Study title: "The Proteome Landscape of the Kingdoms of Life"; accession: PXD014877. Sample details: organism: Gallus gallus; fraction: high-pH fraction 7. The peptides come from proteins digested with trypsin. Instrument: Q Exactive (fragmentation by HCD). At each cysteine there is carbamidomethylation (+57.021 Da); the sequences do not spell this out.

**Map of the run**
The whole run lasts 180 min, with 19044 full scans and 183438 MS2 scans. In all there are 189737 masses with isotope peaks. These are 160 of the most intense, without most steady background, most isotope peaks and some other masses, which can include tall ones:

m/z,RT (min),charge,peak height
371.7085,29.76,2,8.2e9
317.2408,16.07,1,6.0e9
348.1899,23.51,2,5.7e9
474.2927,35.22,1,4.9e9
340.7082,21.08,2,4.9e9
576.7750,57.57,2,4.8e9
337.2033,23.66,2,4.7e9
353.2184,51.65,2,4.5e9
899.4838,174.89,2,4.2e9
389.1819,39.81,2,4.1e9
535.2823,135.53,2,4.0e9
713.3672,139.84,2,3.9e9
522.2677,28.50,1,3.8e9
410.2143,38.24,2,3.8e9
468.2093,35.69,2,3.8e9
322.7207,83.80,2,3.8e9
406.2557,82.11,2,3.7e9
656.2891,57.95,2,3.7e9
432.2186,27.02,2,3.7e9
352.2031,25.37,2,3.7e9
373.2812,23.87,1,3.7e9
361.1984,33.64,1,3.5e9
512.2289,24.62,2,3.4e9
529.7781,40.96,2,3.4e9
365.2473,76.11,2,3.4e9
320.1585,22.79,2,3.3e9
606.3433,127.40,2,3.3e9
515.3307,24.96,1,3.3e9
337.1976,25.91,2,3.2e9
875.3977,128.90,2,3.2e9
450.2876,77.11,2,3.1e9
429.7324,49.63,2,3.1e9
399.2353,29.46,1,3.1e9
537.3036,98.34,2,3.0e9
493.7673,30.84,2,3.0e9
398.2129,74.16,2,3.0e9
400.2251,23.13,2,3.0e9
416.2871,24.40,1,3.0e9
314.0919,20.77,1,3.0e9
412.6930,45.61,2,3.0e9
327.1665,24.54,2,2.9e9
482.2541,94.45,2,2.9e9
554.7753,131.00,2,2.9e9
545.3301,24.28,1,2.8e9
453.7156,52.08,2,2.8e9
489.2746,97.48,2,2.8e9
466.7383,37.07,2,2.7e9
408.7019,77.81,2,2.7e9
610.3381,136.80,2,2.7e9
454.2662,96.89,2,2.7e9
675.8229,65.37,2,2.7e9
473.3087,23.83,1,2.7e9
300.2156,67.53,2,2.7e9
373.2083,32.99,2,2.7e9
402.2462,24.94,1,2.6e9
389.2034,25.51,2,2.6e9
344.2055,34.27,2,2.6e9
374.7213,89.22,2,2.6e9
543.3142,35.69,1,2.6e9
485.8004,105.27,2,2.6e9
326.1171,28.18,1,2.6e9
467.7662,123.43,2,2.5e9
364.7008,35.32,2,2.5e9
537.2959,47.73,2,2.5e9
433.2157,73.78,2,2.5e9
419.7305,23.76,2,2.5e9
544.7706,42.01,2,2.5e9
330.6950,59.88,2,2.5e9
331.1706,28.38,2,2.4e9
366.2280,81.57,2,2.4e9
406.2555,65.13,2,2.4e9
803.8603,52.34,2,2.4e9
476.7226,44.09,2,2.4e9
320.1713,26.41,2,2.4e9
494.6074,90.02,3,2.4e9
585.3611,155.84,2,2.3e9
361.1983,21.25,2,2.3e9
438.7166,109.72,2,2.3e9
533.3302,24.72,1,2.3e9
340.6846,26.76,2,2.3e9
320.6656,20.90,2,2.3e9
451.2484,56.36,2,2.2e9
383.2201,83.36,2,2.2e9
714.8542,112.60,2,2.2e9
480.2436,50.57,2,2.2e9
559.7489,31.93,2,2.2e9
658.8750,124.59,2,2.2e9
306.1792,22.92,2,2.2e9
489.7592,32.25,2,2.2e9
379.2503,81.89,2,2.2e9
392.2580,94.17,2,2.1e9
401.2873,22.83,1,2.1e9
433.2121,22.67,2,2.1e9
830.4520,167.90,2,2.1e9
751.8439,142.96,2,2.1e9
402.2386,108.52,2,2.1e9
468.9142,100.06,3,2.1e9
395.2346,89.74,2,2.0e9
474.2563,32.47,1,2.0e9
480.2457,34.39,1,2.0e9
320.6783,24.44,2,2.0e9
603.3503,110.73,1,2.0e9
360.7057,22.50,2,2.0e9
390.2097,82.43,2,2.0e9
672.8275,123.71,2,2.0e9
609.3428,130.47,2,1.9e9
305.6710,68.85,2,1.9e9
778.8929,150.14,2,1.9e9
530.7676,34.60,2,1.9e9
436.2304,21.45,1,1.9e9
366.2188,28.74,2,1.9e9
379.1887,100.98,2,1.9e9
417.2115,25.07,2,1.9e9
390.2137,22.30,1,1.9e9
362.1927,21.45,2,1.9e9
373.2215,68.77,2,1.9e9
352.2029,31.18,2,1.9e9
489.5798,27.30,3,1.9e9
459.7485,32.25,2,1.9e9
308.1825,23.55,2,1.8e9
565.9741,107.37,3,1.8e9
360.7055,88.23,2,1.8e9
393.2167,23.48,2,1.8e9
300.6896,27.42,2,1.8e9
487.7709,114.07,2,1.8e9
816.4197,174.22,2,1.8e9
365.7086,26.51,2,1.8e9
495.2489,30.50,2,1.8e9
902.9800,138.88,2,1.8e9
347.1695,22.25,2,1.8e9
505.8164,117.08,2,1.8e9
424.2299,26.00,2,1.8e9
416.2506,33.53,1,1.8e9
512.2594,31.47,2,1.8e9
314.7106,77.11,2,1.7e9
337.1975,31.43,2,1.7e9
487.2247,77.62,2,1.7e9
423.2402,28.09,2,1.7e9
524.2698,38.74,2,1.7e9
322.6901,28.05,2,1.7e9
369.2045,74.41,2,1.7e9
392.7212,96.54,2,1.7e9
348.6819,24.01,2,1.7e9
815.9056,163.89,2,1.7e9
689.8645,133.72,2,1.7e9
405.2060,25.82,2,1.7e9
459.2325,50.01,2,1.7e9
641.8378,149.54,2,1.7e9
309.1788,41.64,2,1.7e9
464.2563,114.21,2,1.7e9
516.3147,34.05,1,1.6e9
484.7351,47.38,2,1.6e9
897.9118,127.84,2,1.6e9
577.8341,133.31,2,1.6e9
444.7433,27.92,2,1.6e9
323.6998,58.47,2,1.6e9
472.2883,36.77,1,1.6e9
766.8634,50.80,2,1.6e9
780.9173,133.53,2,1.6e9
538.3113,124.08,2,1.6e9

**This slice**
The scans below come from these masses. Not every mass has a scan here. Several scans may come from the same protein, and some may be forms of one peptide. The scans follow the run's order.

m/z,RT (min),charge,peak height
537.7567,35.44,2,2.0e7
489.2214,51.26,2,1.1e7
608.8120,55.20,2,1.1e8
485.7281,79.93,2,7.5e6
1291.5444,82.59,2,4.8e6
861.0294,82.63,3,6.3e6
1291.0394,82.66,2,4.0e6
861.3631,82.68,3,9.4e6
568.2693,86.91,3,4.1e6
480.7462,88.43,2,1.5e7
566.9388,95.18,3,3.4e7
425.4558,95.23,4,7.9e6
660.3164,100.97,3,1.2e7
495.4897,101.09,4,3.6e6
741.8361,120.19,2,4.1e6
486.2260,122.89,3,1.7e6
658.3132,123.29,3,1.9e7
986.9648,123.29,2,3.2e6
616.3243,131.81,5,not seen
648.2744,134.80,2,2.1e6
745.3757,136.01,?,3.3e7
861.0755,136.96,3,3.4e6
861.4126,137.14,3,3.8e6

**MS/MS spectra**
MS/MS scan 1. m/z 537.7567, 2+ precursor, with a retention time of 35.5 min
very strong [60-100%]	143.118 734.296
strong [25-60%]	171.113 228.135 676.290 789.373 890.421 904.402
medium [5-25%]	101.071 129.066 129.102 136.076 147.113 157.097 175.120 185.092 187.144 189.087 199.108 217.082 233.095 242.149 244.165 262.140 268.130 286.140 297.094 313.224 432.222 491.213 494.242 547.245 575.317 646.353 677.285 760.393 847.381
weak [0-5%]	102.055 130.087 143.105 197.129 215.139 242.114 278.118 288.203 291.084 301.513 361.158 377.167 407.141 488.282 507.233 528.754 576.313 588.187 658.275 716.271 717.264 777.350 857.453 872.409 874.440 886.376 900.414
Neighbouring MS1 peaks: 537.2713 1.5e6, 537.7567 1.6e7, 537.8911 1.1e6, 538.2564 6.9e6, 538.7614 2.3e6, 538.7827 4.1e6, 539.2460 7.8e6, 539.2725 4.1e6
What each peak is:
102.055	imm. E
129.102	y1-H2O
130.087	y1-NH3
143.118	a2
147.113	y1
157.097	int(VG)
171.113	b2
228.135	b3
262.140	y2
377.167	y3
491.213	y4
528.754	p-H2O²⁺
717.264	y7-NH3
734.296	y7
847.381	y8
904.402	y9
Sequence: AVGIGGENDDK (prob. 99%)

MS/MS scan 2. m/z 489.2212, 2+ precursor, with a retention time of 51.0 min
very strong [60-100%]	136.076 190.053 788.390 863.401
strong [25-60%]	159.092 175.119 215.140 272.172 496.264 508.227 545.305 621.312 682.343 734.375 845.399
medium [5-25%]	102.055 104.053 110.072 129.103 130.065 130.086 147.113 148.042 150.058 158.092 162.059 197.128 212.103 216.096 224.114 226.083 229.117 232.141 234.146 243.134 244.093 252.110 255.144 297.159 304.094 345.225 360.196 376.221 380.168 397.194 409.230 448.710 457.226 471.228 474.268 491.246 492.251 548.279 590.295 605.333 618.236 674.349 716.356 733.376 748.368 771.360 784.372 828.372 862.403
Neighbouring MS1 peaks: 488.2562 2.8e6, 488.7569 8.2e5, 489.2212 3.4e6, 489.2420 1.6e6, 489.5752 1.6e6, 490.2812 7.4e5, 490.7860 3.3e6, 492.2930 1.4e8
What each peak is:
102.055	imm. E
104.053	imm. M
158.092	y1-NH3
162.059	a1
175.119	y1
190.053	b1
304.094	b2
345.225	y3
457.226	p-CH4SO²⁺
474.268	y4
545.305	y5
674.349	y6
771.360	y7-NH3
788.390	y7
Sequence: (+42.01)-M(+15.99)NEAEGLR (prob. 99%)

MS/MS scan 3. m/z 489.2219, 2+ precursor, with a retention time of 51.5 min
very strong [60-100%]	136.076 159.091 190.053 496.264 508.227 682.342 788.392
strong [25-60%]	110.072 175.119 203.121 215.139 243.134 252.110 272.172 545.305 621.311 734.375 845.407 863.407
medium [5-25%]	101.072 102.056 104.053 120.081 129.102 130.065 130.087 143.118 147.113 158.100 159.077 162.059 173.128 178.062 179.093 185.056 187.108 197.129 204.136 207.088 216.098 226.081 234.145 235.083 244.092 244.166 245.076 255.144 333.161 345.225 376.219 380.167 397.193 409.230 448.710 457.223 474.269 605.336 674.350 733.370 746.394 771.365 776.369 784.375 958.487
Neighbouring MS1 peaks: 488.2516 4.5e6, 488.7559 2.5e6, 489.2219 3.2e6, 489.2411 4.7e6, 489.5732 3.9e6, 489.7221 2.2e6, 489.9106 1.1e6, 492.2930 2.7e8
The same precursor as scan 2. Recurring here: that scan's b1, y1, y3, y4, y5, y6 and y7.
What each peak is:
102.056	imm. E
104.053	imm. M
162.059	a1
175.119	y1
190.053	b1
345.225	y3
457.223	p-CH4SO²⁺
474.269	y4
545.305	y5
674.350	y6
771.365	y7-NH3
788.392	y7
Sequence: (+42.01)-M(+15.99)NEAEGLR (prob. 99%)

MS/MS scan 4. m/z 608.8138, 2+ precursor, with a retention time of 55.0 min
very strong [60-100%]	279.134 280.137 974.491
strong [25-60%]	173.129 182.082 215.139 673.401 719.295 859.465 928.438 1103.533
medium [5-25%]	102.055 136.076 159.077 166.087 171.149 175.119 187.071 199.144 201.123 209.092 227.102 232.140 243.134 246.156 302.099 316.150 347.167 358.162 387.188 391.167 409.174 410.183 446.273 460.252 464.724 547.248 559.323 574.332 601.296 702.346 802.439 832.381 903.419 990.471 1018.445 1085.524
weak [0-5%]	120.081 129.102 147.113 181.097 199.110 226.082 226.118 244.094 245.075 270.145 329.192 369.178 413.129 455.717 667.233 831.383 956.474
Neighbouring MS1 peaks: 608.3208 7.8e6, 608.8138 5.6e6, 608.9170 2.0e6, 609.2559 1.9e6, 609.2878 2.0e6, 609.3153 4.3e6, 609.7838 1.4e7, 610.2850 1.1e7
What each peak is:
102.055	imm. E
175.119	y1
215.139	a2
243.134	b2
246.156	y2
302.099	int(EDG)
358.162	b3
446.273	y4
574.332	y5
673.401	y6
802.439	y7
859.465	y8
956.474	y9-H2O
974.491	y9
1085.524	y10-H2O
1103.533	y10
Sequence: IEDGEVQTVAR (prob. 99%)

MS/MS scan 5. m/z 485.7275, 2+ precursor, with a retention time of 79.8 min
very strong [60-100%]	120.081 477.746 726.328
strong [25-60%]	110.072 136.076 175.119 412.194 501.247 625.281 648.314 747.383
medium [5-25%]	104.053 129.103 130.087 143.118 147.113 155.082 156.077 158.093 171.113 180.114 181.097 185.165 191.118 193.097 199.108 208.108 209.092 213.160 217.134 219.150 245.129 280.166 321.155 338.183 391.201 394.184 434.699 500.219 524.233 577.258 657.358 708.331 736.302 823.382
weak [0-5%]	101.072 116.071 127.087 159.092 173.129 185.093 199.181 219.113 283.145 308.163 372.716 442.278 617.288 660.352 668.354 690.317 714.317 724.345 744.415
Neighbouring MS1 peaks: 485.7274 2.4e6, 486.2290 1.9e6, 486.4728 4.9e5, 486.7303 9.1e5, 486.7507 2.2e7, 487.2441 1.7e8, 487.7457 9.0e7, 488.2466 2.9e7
What each peak is:
104.053	imm. M
120.081	imm. F
158.093	y1-NH3
175.119	y1
217.134	a2
245.129	b2
412.194	y7²⁺
524.233	y4
625.281	y5
726.328	y6
823.382	y7
Sequence: FPTTSMMR (prob. 99%)

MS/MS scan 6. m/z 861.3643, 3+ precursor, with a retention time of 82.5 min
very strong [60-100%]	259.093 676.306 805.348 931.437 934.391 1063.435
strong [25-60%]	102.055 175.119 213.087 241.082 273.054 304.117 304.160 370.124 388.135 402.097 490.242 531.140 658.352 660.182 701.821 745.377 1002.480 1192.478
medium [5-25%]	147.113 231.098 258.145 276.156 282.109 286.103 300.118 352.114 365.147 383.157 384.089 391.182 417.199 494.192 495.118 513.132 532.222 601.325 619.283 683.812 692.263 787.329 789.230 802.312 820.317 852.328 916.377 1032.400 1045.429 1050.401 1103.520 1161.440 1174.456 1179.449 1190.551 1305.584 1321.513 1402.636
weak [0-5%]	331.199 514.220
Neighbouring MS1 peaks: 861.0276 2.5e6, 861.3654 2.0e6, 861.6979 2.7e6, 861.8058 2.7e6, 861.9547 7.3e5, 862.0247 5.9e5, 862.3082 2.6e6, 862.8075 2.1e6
What each peak is:
102.055	imm. E
147.113	y1
258.145	y2-H2O
276.156	y2
282.109	int(PDS-H2O)
286.103	b3-H2O
300.118	int(PDS)
304.117	b3
391.182	y3
417.199	b4
514.220	b5-H2O
532.222	b5
601.325	y5
658.352	y6
692.263	b6
701.821	y14²⁺
745.377	y7
802.312	b7-H2O
820.317	b7
931.437	y9
1002.480	y10
1032.400	b9-H2O
1050.401	b9
1103.520	y11
1161.440	b10-H2O
1179.449	b10
1190.551	y12
1305.584	y13
1402.636	y14
Sequence: SSELDCQTEEPDSTAADSGPLDEK isolated at M+1 (prob. 99%)

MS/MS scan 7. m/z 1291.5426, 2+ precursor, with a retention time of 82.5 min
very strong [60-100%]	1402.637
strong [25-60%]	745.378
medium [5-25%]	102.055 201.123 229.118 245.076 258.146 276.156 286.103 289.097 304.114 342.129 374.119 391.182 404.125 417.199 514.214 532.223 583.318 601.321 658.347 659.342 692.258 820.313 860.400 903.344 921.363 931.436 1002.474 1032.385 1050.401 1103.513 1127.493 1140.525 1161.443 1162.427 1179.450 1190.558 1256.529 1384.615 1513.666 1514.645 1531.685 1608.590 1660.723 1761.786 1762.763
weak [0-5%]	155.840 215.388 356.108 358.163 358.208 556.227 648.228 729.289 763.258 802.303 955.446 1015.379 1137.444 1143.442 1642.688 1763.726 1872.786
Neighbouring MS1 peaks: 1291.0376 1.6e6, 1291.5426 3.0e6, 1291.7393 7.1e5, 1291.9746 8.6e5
What each peak is:
102.055	imm. E
201.123	int(LD-CO)
229.118	int(LD)
245.076	int(DE)
258.146	y2-H2O
276.156	y2
286.103	b3-H2O
289.097	int(CQ)
304.114	b3
342.129	int(EPD)
358.163	int(ELD)
391.182	y3
404.125	int(DCQ)
417.199	b4
514.214	b5-H2O
532.223	b5
601.321	y5
658.347	y6
692.258	b6
745.378	y7
802.303	b7-H2O
820.313	b7
860.400	y8
903.344	b8-H2O
921.363	b8
931.436	y9
1002.474	y10
1032.385	b9-H2O
1050.401	b9
1103.513	y11
1161.443	b10-H2O
1162.427	b10-NH3
1179.450	b10
1190.558	y12
1384.615	y14-H2O
1402.637	y14
1513.666	y15-H2O
1514.645	y15-NH3
1531.685	y15
1660.723	y16
1761.786	y17
1872.786	y18-NH3
Sequence: SSELDCQTEEPDSTAADSGPLDEK isolated at M+1 (prob. 99%)

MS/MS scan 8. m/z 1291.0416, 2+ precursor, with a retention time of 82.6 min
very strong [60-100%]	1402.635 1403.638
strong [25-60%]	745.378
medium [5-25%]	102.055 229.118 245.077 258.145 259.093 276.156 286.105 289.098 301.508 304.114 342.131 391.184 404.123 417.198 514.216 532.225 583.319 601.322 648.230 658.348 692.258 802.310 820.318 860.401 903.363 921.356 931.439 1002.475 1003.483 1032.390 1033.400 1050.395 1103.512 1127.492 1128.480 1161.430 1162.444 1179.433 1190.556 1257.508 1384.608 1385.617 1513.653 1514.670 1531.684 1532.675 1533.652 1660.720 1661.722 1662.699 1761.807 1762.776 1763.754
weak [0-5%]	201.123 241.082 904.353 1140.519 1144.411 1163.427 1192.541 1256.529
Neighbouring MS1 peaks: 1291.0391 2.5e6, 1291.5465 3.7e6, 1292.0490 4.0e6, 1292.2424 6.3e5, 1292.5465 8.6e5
What each peak is:
102.055	imm. E
201.123	int(LD-CO)
229.118	int(LD)
241.082	int(EE-H2O)
245.077	int(DE)
258.145	y2-H2O
259.093	int(EE)
276.156	y2
286.105	b3-H2O
289.098	int(CQ)
304.114	b3
342.131	int(EPD)
391.184	y3
404.123	int(DCQ)
417.198	b4
514.216	b5-H2O
532.225	b5
601.322	y5
658.348	y6
692.258	b6
745.378	y7
802.310	b7-H2O
820.318	b7
860.401	y8
903.363	b8-H2O
921.356	b8
931.439	y9
1002.475	y10
1003.483	y10 13C
1032.390	b9-H2O
1033.400	b9-H2O 13C
1050.395	b9
1103.512	y11
1161.430	b10-H2O
1190.556	y12
1384.608	y14-H2O
1385.617	y14-NH3
1402.635	y14
1403.638	y14 13C
1513.653	y15-H2O
1514.670	y15-NH3
1531.684	y15
1532.675	y15 13C
1660.720	y16
Sequence: SSELDCQTEEPDSTAADSGPLDEK (prob. 99%)

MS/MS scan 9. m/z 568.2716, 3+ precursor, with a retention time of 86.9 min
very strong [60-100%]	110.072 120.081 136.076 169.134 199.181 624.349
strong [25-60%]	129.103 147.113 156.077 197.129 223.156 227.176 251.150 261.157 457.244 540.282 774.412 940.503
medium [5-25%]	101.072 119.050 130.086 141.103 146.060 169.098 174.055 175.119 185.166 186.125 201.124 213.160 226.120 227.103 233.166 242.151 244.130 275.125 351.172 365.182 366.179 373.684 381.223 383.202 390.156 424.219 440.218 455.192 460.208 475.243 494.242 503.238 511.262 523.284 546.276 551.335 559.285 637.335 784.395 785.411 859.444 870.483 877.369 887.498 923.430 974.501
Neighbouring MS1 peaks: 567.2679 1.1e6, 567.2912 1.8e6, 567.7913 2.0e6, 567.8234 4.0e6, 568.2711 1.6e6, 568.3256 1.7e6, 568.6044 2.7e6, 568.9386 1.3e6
What each peak is:
110.072	imm. H
120.081	imm. F
129.103	y1-H2O
130.086	y1-NH3
136.076	imm. Y
147.113	y1
201.124	a2
244.130	y2-NH3
261.157	y2
366.179	b3
390.156	int(DHH)
424.219	y3
460.208	b7²⁺
475.243	a4
503.238	b4
523.284	y4
637.335	y5
784.395	y6
Sequence: LDHHPEW(+3.99)FNVYNK (prob. 85%)

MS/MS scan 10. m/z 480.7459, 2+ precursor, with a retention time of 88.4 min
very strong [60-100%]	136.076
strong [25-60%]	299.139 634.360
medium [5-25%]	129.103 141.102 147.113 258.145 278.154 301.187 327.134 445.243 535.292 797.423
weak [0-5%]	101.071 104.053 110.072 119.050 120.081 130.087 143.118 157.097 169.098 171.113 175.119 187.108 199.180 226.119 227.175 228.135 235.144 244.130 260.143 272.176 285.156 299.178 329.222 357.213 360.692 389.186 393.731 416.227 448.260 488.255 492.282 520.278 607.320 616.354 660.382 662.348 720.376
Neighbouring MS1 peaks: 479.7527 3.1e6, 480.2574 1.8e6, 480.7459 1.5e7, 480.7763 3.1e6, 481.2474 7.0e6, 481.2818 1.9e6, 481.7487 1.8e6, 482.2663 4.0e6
What each peak is:
104.053	imm. M
129.103	y1-H2O
130.087	y1-NH3
136.076	imm. Y
143.118	int(GL-CO)
147.113	y1
169.098	int(VS-H2O)
171.113	int(GL)
187.108	int(VS)
226.119	int(VSG-H2O)
244.130	int(VSG)
258.145	int(SGL)
260.143	y2-H2O
278.154	y2
299.139	a2
327.134	b2
357.213	int(VSGL)
389.186	int(SGLM)
448.260	y4
535.292	y5
616.354	y6-H2O
634.360	y6
797.423	y7
Sequence: YYVSGLMK (prob. 99%)

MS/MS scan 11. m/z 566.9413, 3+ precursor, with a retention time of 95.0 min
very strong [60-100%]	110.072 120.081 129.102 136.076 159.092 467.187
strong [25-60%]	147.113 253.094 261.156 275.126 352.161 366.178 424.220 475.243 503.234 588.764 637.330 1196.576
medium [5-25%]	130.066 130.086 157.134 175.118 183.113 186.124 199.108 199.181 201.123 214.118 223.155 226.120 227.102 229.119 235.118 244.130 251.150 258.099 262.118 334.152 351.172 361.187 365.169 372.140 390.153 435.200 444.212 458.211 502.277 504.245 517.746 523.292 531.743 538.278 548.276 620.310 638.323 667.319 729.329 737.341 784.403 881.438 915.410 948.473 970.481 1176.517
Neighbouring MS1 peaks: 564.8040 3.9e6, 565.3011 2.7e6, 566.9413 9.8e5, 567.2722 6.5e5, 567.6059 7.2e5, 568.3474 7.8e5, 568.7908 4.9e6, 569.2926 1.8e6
Relative to scan 9, this peptide measures about 3.99 Da lighter. The peaks in common include scan 9's b3, b4, y1, y2, y3, y4, y5 and y6. Shifted by that mass, divided by the ion's charge: scan 9's b7²⁺ to 458.211.
What each peak is:
110.072	imm. H
120.081	imm. F
129.102	y1-H2O
130.086	y1-NH3
136.076	imm. Y
147.113	y1
159.092	imm. W
186.124	int(NV-CO)
199.108	int(PE-CO)
201.123	a2
214.118	int(NV)
227.102	int(PE)
229.119	b2
235.118	int(HP)
244.130	y2-NH3
253.094	int(DH)
261.156	y2
262.118	int(FN)
275.126	int(HH)
334.152	int(WF)
361.187	int(FNV)
365.169	b6²⁺
366.178	b3
390.153	int(DHH)
424.220	y3
458.211	b7²⁺
475.243	a4
503.234	b4
523.292	y4
531.743	b8²⁺
588.764	b9²⁺
620.310	y5-NH3
637.330	y5
667.319	y10²⁺
729.329	b6
784.403	y6
915.410	b7
970.481	y7
1176.517	b9
1196.576	y9
Sequence: LDHHPEWFNVYNK (prob. 99%)

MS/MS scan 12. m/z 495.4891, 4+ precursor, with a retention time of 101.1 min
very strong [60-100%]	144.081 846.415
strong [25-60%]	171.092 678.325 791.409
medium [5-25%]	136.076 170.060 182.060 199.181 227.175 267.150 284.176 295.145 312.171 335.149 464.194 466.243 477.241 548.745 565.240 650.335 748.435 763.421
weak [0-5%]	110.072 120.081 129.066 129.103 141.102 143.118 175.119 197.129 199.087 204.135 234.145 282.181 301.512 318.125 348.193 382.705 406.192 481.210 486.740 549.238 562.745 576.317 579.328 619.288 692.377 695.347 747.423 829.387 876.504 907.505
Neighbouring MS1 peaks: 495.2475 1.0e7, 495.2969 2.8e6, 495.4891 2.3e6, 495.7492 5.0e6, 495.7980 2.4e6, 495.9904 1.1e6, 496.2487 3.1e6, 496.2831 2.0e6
What each peak is:
110.072	imm. H
120.081	imm. F
136.076	imm. Y
175.119	y1
466.243	y4
481.210	b9²⁺
562.745	b10²⁺
579.328	y5
619.288	b11²⁺
829.387	b15²⁺
Sequence: VSEAHEHNGYLYLGSFR (prob. 90%)

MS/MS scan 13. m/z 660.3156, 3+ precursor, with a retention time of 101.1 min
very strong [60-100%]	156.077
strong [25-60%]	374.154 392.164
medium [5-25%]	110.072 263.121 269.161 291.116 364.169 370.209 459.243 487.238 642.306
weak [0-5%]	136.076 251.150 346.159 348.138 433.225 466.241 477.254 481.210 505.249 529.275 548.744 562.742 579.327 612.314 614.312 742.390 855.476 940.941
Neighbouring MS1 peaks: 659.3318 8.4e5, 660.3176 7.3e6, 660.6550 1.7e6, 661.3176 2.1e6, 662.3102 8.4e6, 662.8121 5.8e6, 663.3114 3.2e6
Same neutral mass as scan 12, in a different charge state and at about the same time. Shared peaks include scan 12's b9²⁺, b10²⁺, y4 and y5.
What each peak is:
110.072	imm. H
136.076	imm. Y
466.241	y4
481.210	b9²⁺
529.275	y9-H2O²⁺
562.742	b10²⁺
579.327	y5
742.390	y6
855.476	y7
Sequence: VSEAHEHNGYLYLGSFR (prob. 90%)

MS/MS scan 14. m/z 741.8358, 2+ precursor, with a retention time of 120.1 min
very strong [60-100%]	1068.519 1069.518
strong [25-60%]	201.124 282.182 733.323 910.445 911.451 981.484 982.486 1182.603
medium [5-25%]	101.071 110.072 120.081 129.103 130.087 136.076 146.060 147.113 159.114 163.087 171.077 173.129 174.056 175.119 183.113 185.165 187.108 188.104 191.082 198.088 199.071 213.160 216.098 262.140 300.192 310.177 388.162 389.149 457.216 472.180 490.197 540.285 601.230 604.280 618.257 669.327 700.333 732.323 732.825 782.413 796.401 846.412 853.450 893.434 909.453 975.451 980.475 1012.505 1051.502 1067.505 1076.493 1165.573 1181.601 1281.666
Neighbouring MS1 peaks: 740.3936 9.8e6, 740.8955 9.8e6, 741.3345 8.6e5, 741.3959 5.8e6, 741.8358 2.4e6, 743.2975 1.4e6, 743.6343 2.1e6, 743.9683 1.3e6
What each peak is: nothing assigned
Sequence: no peptide assigned

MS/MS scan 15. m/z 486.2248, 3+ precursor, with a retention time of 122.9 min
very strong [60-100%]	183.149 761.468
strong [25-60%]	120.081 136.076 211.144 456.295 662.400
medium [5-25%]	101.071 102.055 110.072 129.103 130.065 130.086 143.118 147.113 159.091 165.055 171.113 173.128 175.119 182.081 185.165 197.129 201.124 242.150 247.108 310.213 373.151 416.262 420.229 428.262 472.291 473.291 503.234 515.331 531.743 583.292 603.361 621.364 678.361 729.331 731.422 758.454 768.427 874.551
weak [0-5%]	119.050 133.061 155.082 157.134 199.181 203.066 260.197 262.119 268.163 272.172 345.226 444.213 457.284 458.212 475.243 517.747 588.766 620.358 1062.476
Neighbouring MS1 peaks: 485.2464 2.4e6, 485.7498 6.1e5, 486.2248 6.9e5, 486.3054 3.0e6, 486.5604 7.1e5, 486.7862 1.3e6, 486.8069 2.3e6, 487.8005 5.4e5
Against scan 11, the neutral mass is about 242.15 Da lighter. Shared peaks include that scan's b4, b6, b7²⁺, b8²⁺ and b9²⁺.
What each peak is:
102.055	imm. E
110.072	imm. H
120.081	imm. F
136.076	imm. Y
159.091	imm. W
182.081	y1
201.124	a2
458.212	b7²⁺
475.243	a4
503.234	b4
531.743	b8²⁺
588.766	b9²⁺
729.331	b6
1062.476	b8
Sequence: LDHHPEWFNVY (prob. 80%)

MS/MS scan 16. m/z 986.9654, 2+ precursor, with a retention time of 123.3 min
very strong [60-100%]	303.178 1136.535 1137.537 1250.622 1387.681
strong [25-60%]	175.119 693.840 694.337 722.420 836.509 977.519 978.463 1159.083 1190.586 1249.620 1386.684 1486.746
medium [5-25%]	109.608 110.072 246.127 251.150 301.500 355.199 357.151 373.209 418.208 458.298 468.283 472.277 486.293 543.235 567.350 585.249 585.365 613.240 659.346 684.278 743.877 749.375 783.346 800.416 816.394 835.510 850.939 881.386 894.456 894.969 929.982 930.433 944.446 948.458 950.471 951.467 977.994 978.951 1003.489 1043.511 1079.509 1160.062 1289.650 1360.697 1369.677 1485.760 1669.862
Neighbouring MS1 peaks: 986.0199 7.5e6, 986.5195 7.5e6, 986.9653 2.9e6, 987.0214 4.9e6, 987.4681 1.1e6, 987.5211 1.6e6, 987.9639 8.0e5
What each peak is:
110.072	imm. H
175.119	y1
246.127	a2
585.249	a5
613.240	b5
684.278	b6
749.375	y12²⁺
783.346	b7
816.394	y6
944.446	y7
978.463	p-NH3²⁺
1043.511	y8
1190.586	y9
1289.650	y10
1360.697	y11
Sequence: CLSDHAVFVQSYYLDR (prob. 99%)
Probable co-eluting peptide: LASTLVHLGEYQAAVDGAR, charge 2, m/z 986.02; its peaks: y3 303.178, b4 373.209, y4 418.208, b5 486.293, b6 585.365, y7 659.346, b7 722.420, b8 835.510, y9 950.471, y10 1079.509, y11 1136.535, y12 1249.620, y13 1386.684

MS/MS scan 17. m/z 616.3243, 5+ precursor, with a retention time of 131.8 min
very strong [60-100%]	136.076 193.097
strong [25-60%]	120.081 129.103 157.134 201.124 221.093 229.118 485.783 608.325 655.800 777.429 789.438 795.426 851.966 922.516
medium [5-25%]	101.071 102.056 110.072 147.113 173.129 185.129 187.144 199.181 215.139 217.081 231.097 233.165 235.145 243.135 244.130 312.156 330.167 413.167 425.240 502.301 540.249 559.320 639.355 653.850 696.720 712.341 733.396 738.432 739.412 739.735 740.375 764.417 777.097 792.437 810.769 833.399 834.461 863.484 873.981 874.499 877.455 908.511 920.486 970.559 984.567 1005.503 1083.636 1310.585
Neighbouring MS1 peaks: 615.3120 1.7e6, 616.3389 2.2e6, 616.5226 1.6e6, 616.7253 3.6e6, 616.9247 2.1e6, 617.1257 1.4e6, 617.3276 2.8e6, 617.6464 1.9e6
What each peak is: nothing assigned
Sequence: no confident match

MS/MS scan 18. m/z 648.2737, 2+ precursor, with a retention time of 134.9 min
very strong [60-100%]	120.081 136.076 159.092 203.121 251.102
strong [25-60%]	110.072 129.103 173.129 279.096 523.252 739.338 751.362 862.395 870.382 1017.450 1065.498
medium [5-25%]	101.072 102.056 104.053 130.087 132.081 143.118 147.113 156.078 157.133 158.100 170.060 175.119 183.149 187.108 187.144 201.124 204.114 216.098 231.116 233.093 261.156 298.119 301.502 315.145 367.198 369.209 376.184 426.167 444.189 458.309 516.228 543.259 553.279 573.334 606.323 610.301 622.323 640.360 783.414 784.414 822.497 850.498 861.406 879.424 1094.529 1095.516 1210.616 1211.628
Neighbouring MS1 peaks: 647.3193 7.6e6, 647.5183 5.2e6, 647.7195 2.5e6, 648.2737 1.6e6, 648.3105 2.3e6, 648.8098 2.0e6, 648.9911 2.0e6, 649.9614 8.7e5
What each peak is:
102.056	imm. E
104.053	imm. M
120.081	imm. F
129.103	y1-H2O
130.087	y1-NH3
136.076	imm. Y
147.113	y1
159.092	imm. W
251.102	a2
279.096	b2
367.198	y3
426.167	b3
553.279	y4
610.301	y5
739.338	y6
870.382	y7
1017.450	y8
Sequence: DYFMEGWGYK (prob. 99%)

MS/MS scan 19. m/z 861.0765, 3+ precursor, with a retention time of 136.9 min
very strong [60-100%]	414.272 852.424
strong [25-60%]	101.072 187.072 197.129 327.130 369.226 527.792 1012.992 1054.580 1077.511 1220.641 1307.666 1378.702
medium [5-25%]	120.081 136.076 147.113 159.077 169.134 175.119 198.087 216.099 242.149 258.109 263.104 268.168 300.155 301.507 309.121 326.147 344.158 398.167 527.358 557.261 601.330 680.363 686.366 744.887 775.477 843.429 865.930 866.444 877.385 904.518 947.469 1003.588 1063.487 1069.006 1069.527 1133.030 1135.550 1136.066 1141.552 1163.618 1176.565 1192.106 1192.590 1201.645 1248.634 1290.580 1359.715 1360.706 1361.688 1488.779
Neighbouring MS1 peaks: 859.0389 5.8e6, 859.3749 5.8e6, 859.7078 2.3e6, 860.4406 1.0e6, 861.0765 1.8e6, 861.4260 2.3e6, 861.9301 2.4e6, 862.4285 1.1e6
What each peak is:
101.072	imm. Q
120.081	imm. F
136.076	imm. Y
159.077	a2
175.119	y1
187.072	b2
300.155	b3
369.226	y3
527.792	y9²⁺
557.261	b5
601.330	y10²⁺
680.363	y12²⁺
686.366	int(PGQQFK)
744.887	y13²⁺
865.930	y15²⁺
947.469	y16²⁺
1012.992	y17²⁺
1054.580	y9
1069.006	y18-NH3²⁺
1077.511	y18²⁺
1133.030	y19-NH3²⁺
1141.552	y19²⁺
1201.645	y10
1359.715	y12
1488.779	y13
Sequence: DALQEMYNQEGTFPGQQFKPPR (prob. 99%)

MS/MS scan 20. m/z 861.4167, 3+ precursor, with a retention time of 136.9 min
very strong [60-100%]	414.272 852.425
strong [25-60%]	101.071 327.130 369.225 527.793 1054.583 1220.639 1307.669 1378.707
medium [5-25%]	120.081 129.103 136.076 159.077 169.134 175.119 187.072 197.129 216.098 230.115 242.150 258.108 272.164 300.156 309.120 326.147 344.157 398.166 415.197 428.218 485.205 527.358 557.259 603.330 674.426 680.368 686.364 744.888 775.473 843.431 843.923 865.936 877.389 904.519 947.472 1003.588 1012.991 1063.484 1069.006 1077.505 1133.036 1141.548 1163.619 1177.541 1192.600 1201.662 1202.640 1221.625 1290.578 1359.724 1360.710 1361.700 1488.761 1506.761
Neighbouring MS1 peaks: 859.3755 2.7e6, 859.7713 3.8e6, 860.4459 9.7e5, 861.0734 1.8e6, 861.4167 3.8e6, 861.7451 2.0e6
What each peak is:
101.071	imm. Q
120.081	imm. F
136.076	imm. Y
159.077	a2
175.119	y1
187.072	b2
272.164	a3
300.156	b3
369.225	y3
428.218	b4
527.793	y9²⁺
557.259	b5
680.368	y12²⁺
686.364	int(PGQQFK)
744.888	y13²⁺
865.936	y15²⁺
947.472	y16²⁺
1012.991	y17²⁺
1054.583	y9
1069.006	y18-NH3²⁺
1077.505	y18²⁺
1133.036	y19-NH3²⁺
1141.548	y19²⁺
1201.662	y10
1359.724	y12
1488.761	y13
Sequence: DALQEMYNQEGTFPGQQFKPPR isolated at M+1 (prob. 90%)

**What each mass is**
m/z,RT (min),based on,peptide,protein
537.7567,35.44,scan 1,AVGIGGENDDK,DGCR8
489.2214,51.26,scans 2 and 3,(+42.01)-M(+15.99)NEAEGLR,APMAP
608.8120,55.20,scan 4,IEDGEVQTVAR,APMAP
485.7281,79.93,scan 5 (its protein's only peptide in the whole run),FPTTSMMR,TDP2 (rests on one peptide)
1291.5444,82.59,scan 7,SSELDCQTEEPDSTAADSGPLDEK isolated at M+1,DGCR8
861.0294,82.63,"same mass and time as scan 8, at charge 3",SSELDCQTEEPDSTAADSGPLDEK,DGCR8
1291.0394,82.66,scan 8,SSELDCQTEEPDSTAADSGPLDEK,DGCR8
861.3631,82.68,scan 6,SSELDCQTEEPDSTAADSGPLDEK isolated at M+1,DGCR8
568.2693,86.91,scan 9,LDHHPEW(+3.99)FNVYNK,PCBD1
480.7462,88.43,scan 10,YYVSGLMK,APMAP
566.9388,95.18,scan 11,LDHHPEWFNVYNK,PCBD1
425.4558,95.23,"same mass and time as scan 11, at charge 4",LDHHPEWFNVYNK,PCBD1
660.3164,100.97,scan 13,VSEAHEHNGYLYLGSFR,APMAP
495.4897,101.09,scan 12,VSEAHEHNGYLYLGSFR,APMAP
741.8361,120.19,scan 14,unknown,-
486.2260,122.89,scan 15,LDHHPEWFNVY (uncertain),"PCBD1, if the peptide is right"
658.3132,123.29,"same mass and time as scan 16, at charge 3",CLSDHAVFVQSYYLDR,SMAD4
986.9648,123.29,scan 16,CLSDHAVFVQSYYLDR,SMAD4
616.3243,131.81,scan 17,unknown,-
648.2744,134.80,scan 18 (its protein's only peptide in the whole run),DYFMEGWGYK,PPM-type phosphatase domain-containing protein (Q5ZME9) (rests on one peptide)
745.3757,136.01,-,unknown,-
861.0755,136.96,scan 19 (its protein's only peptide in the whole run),DALQEMYNQEGTFPGQQFKPPR,AGPAT3 (rests on one peptide)
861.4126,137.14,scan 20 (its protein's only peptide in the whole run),DALQEMYNQEGTFPGQQFKPPR isolated at M+1,AGPAT3 (rests on one peptide)

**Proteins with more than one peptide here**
- Scans 1, 6, 7 and 8: 2 peptides of Microprocessor complex subunit DGCR8 (DGCR8, A0A1D5PPX8). These scans cover residues 172-182 and 387-410 of its 775 residues.
- Scans 2, 3, 4, 10, 12 and 13: 4 peptides of Adipocyte plasma membrane-associated protein (APMAP, Q5ZIF1). These scans cover residues 1-8, 123-133, 283-290 and 387-403 of its 415 residues.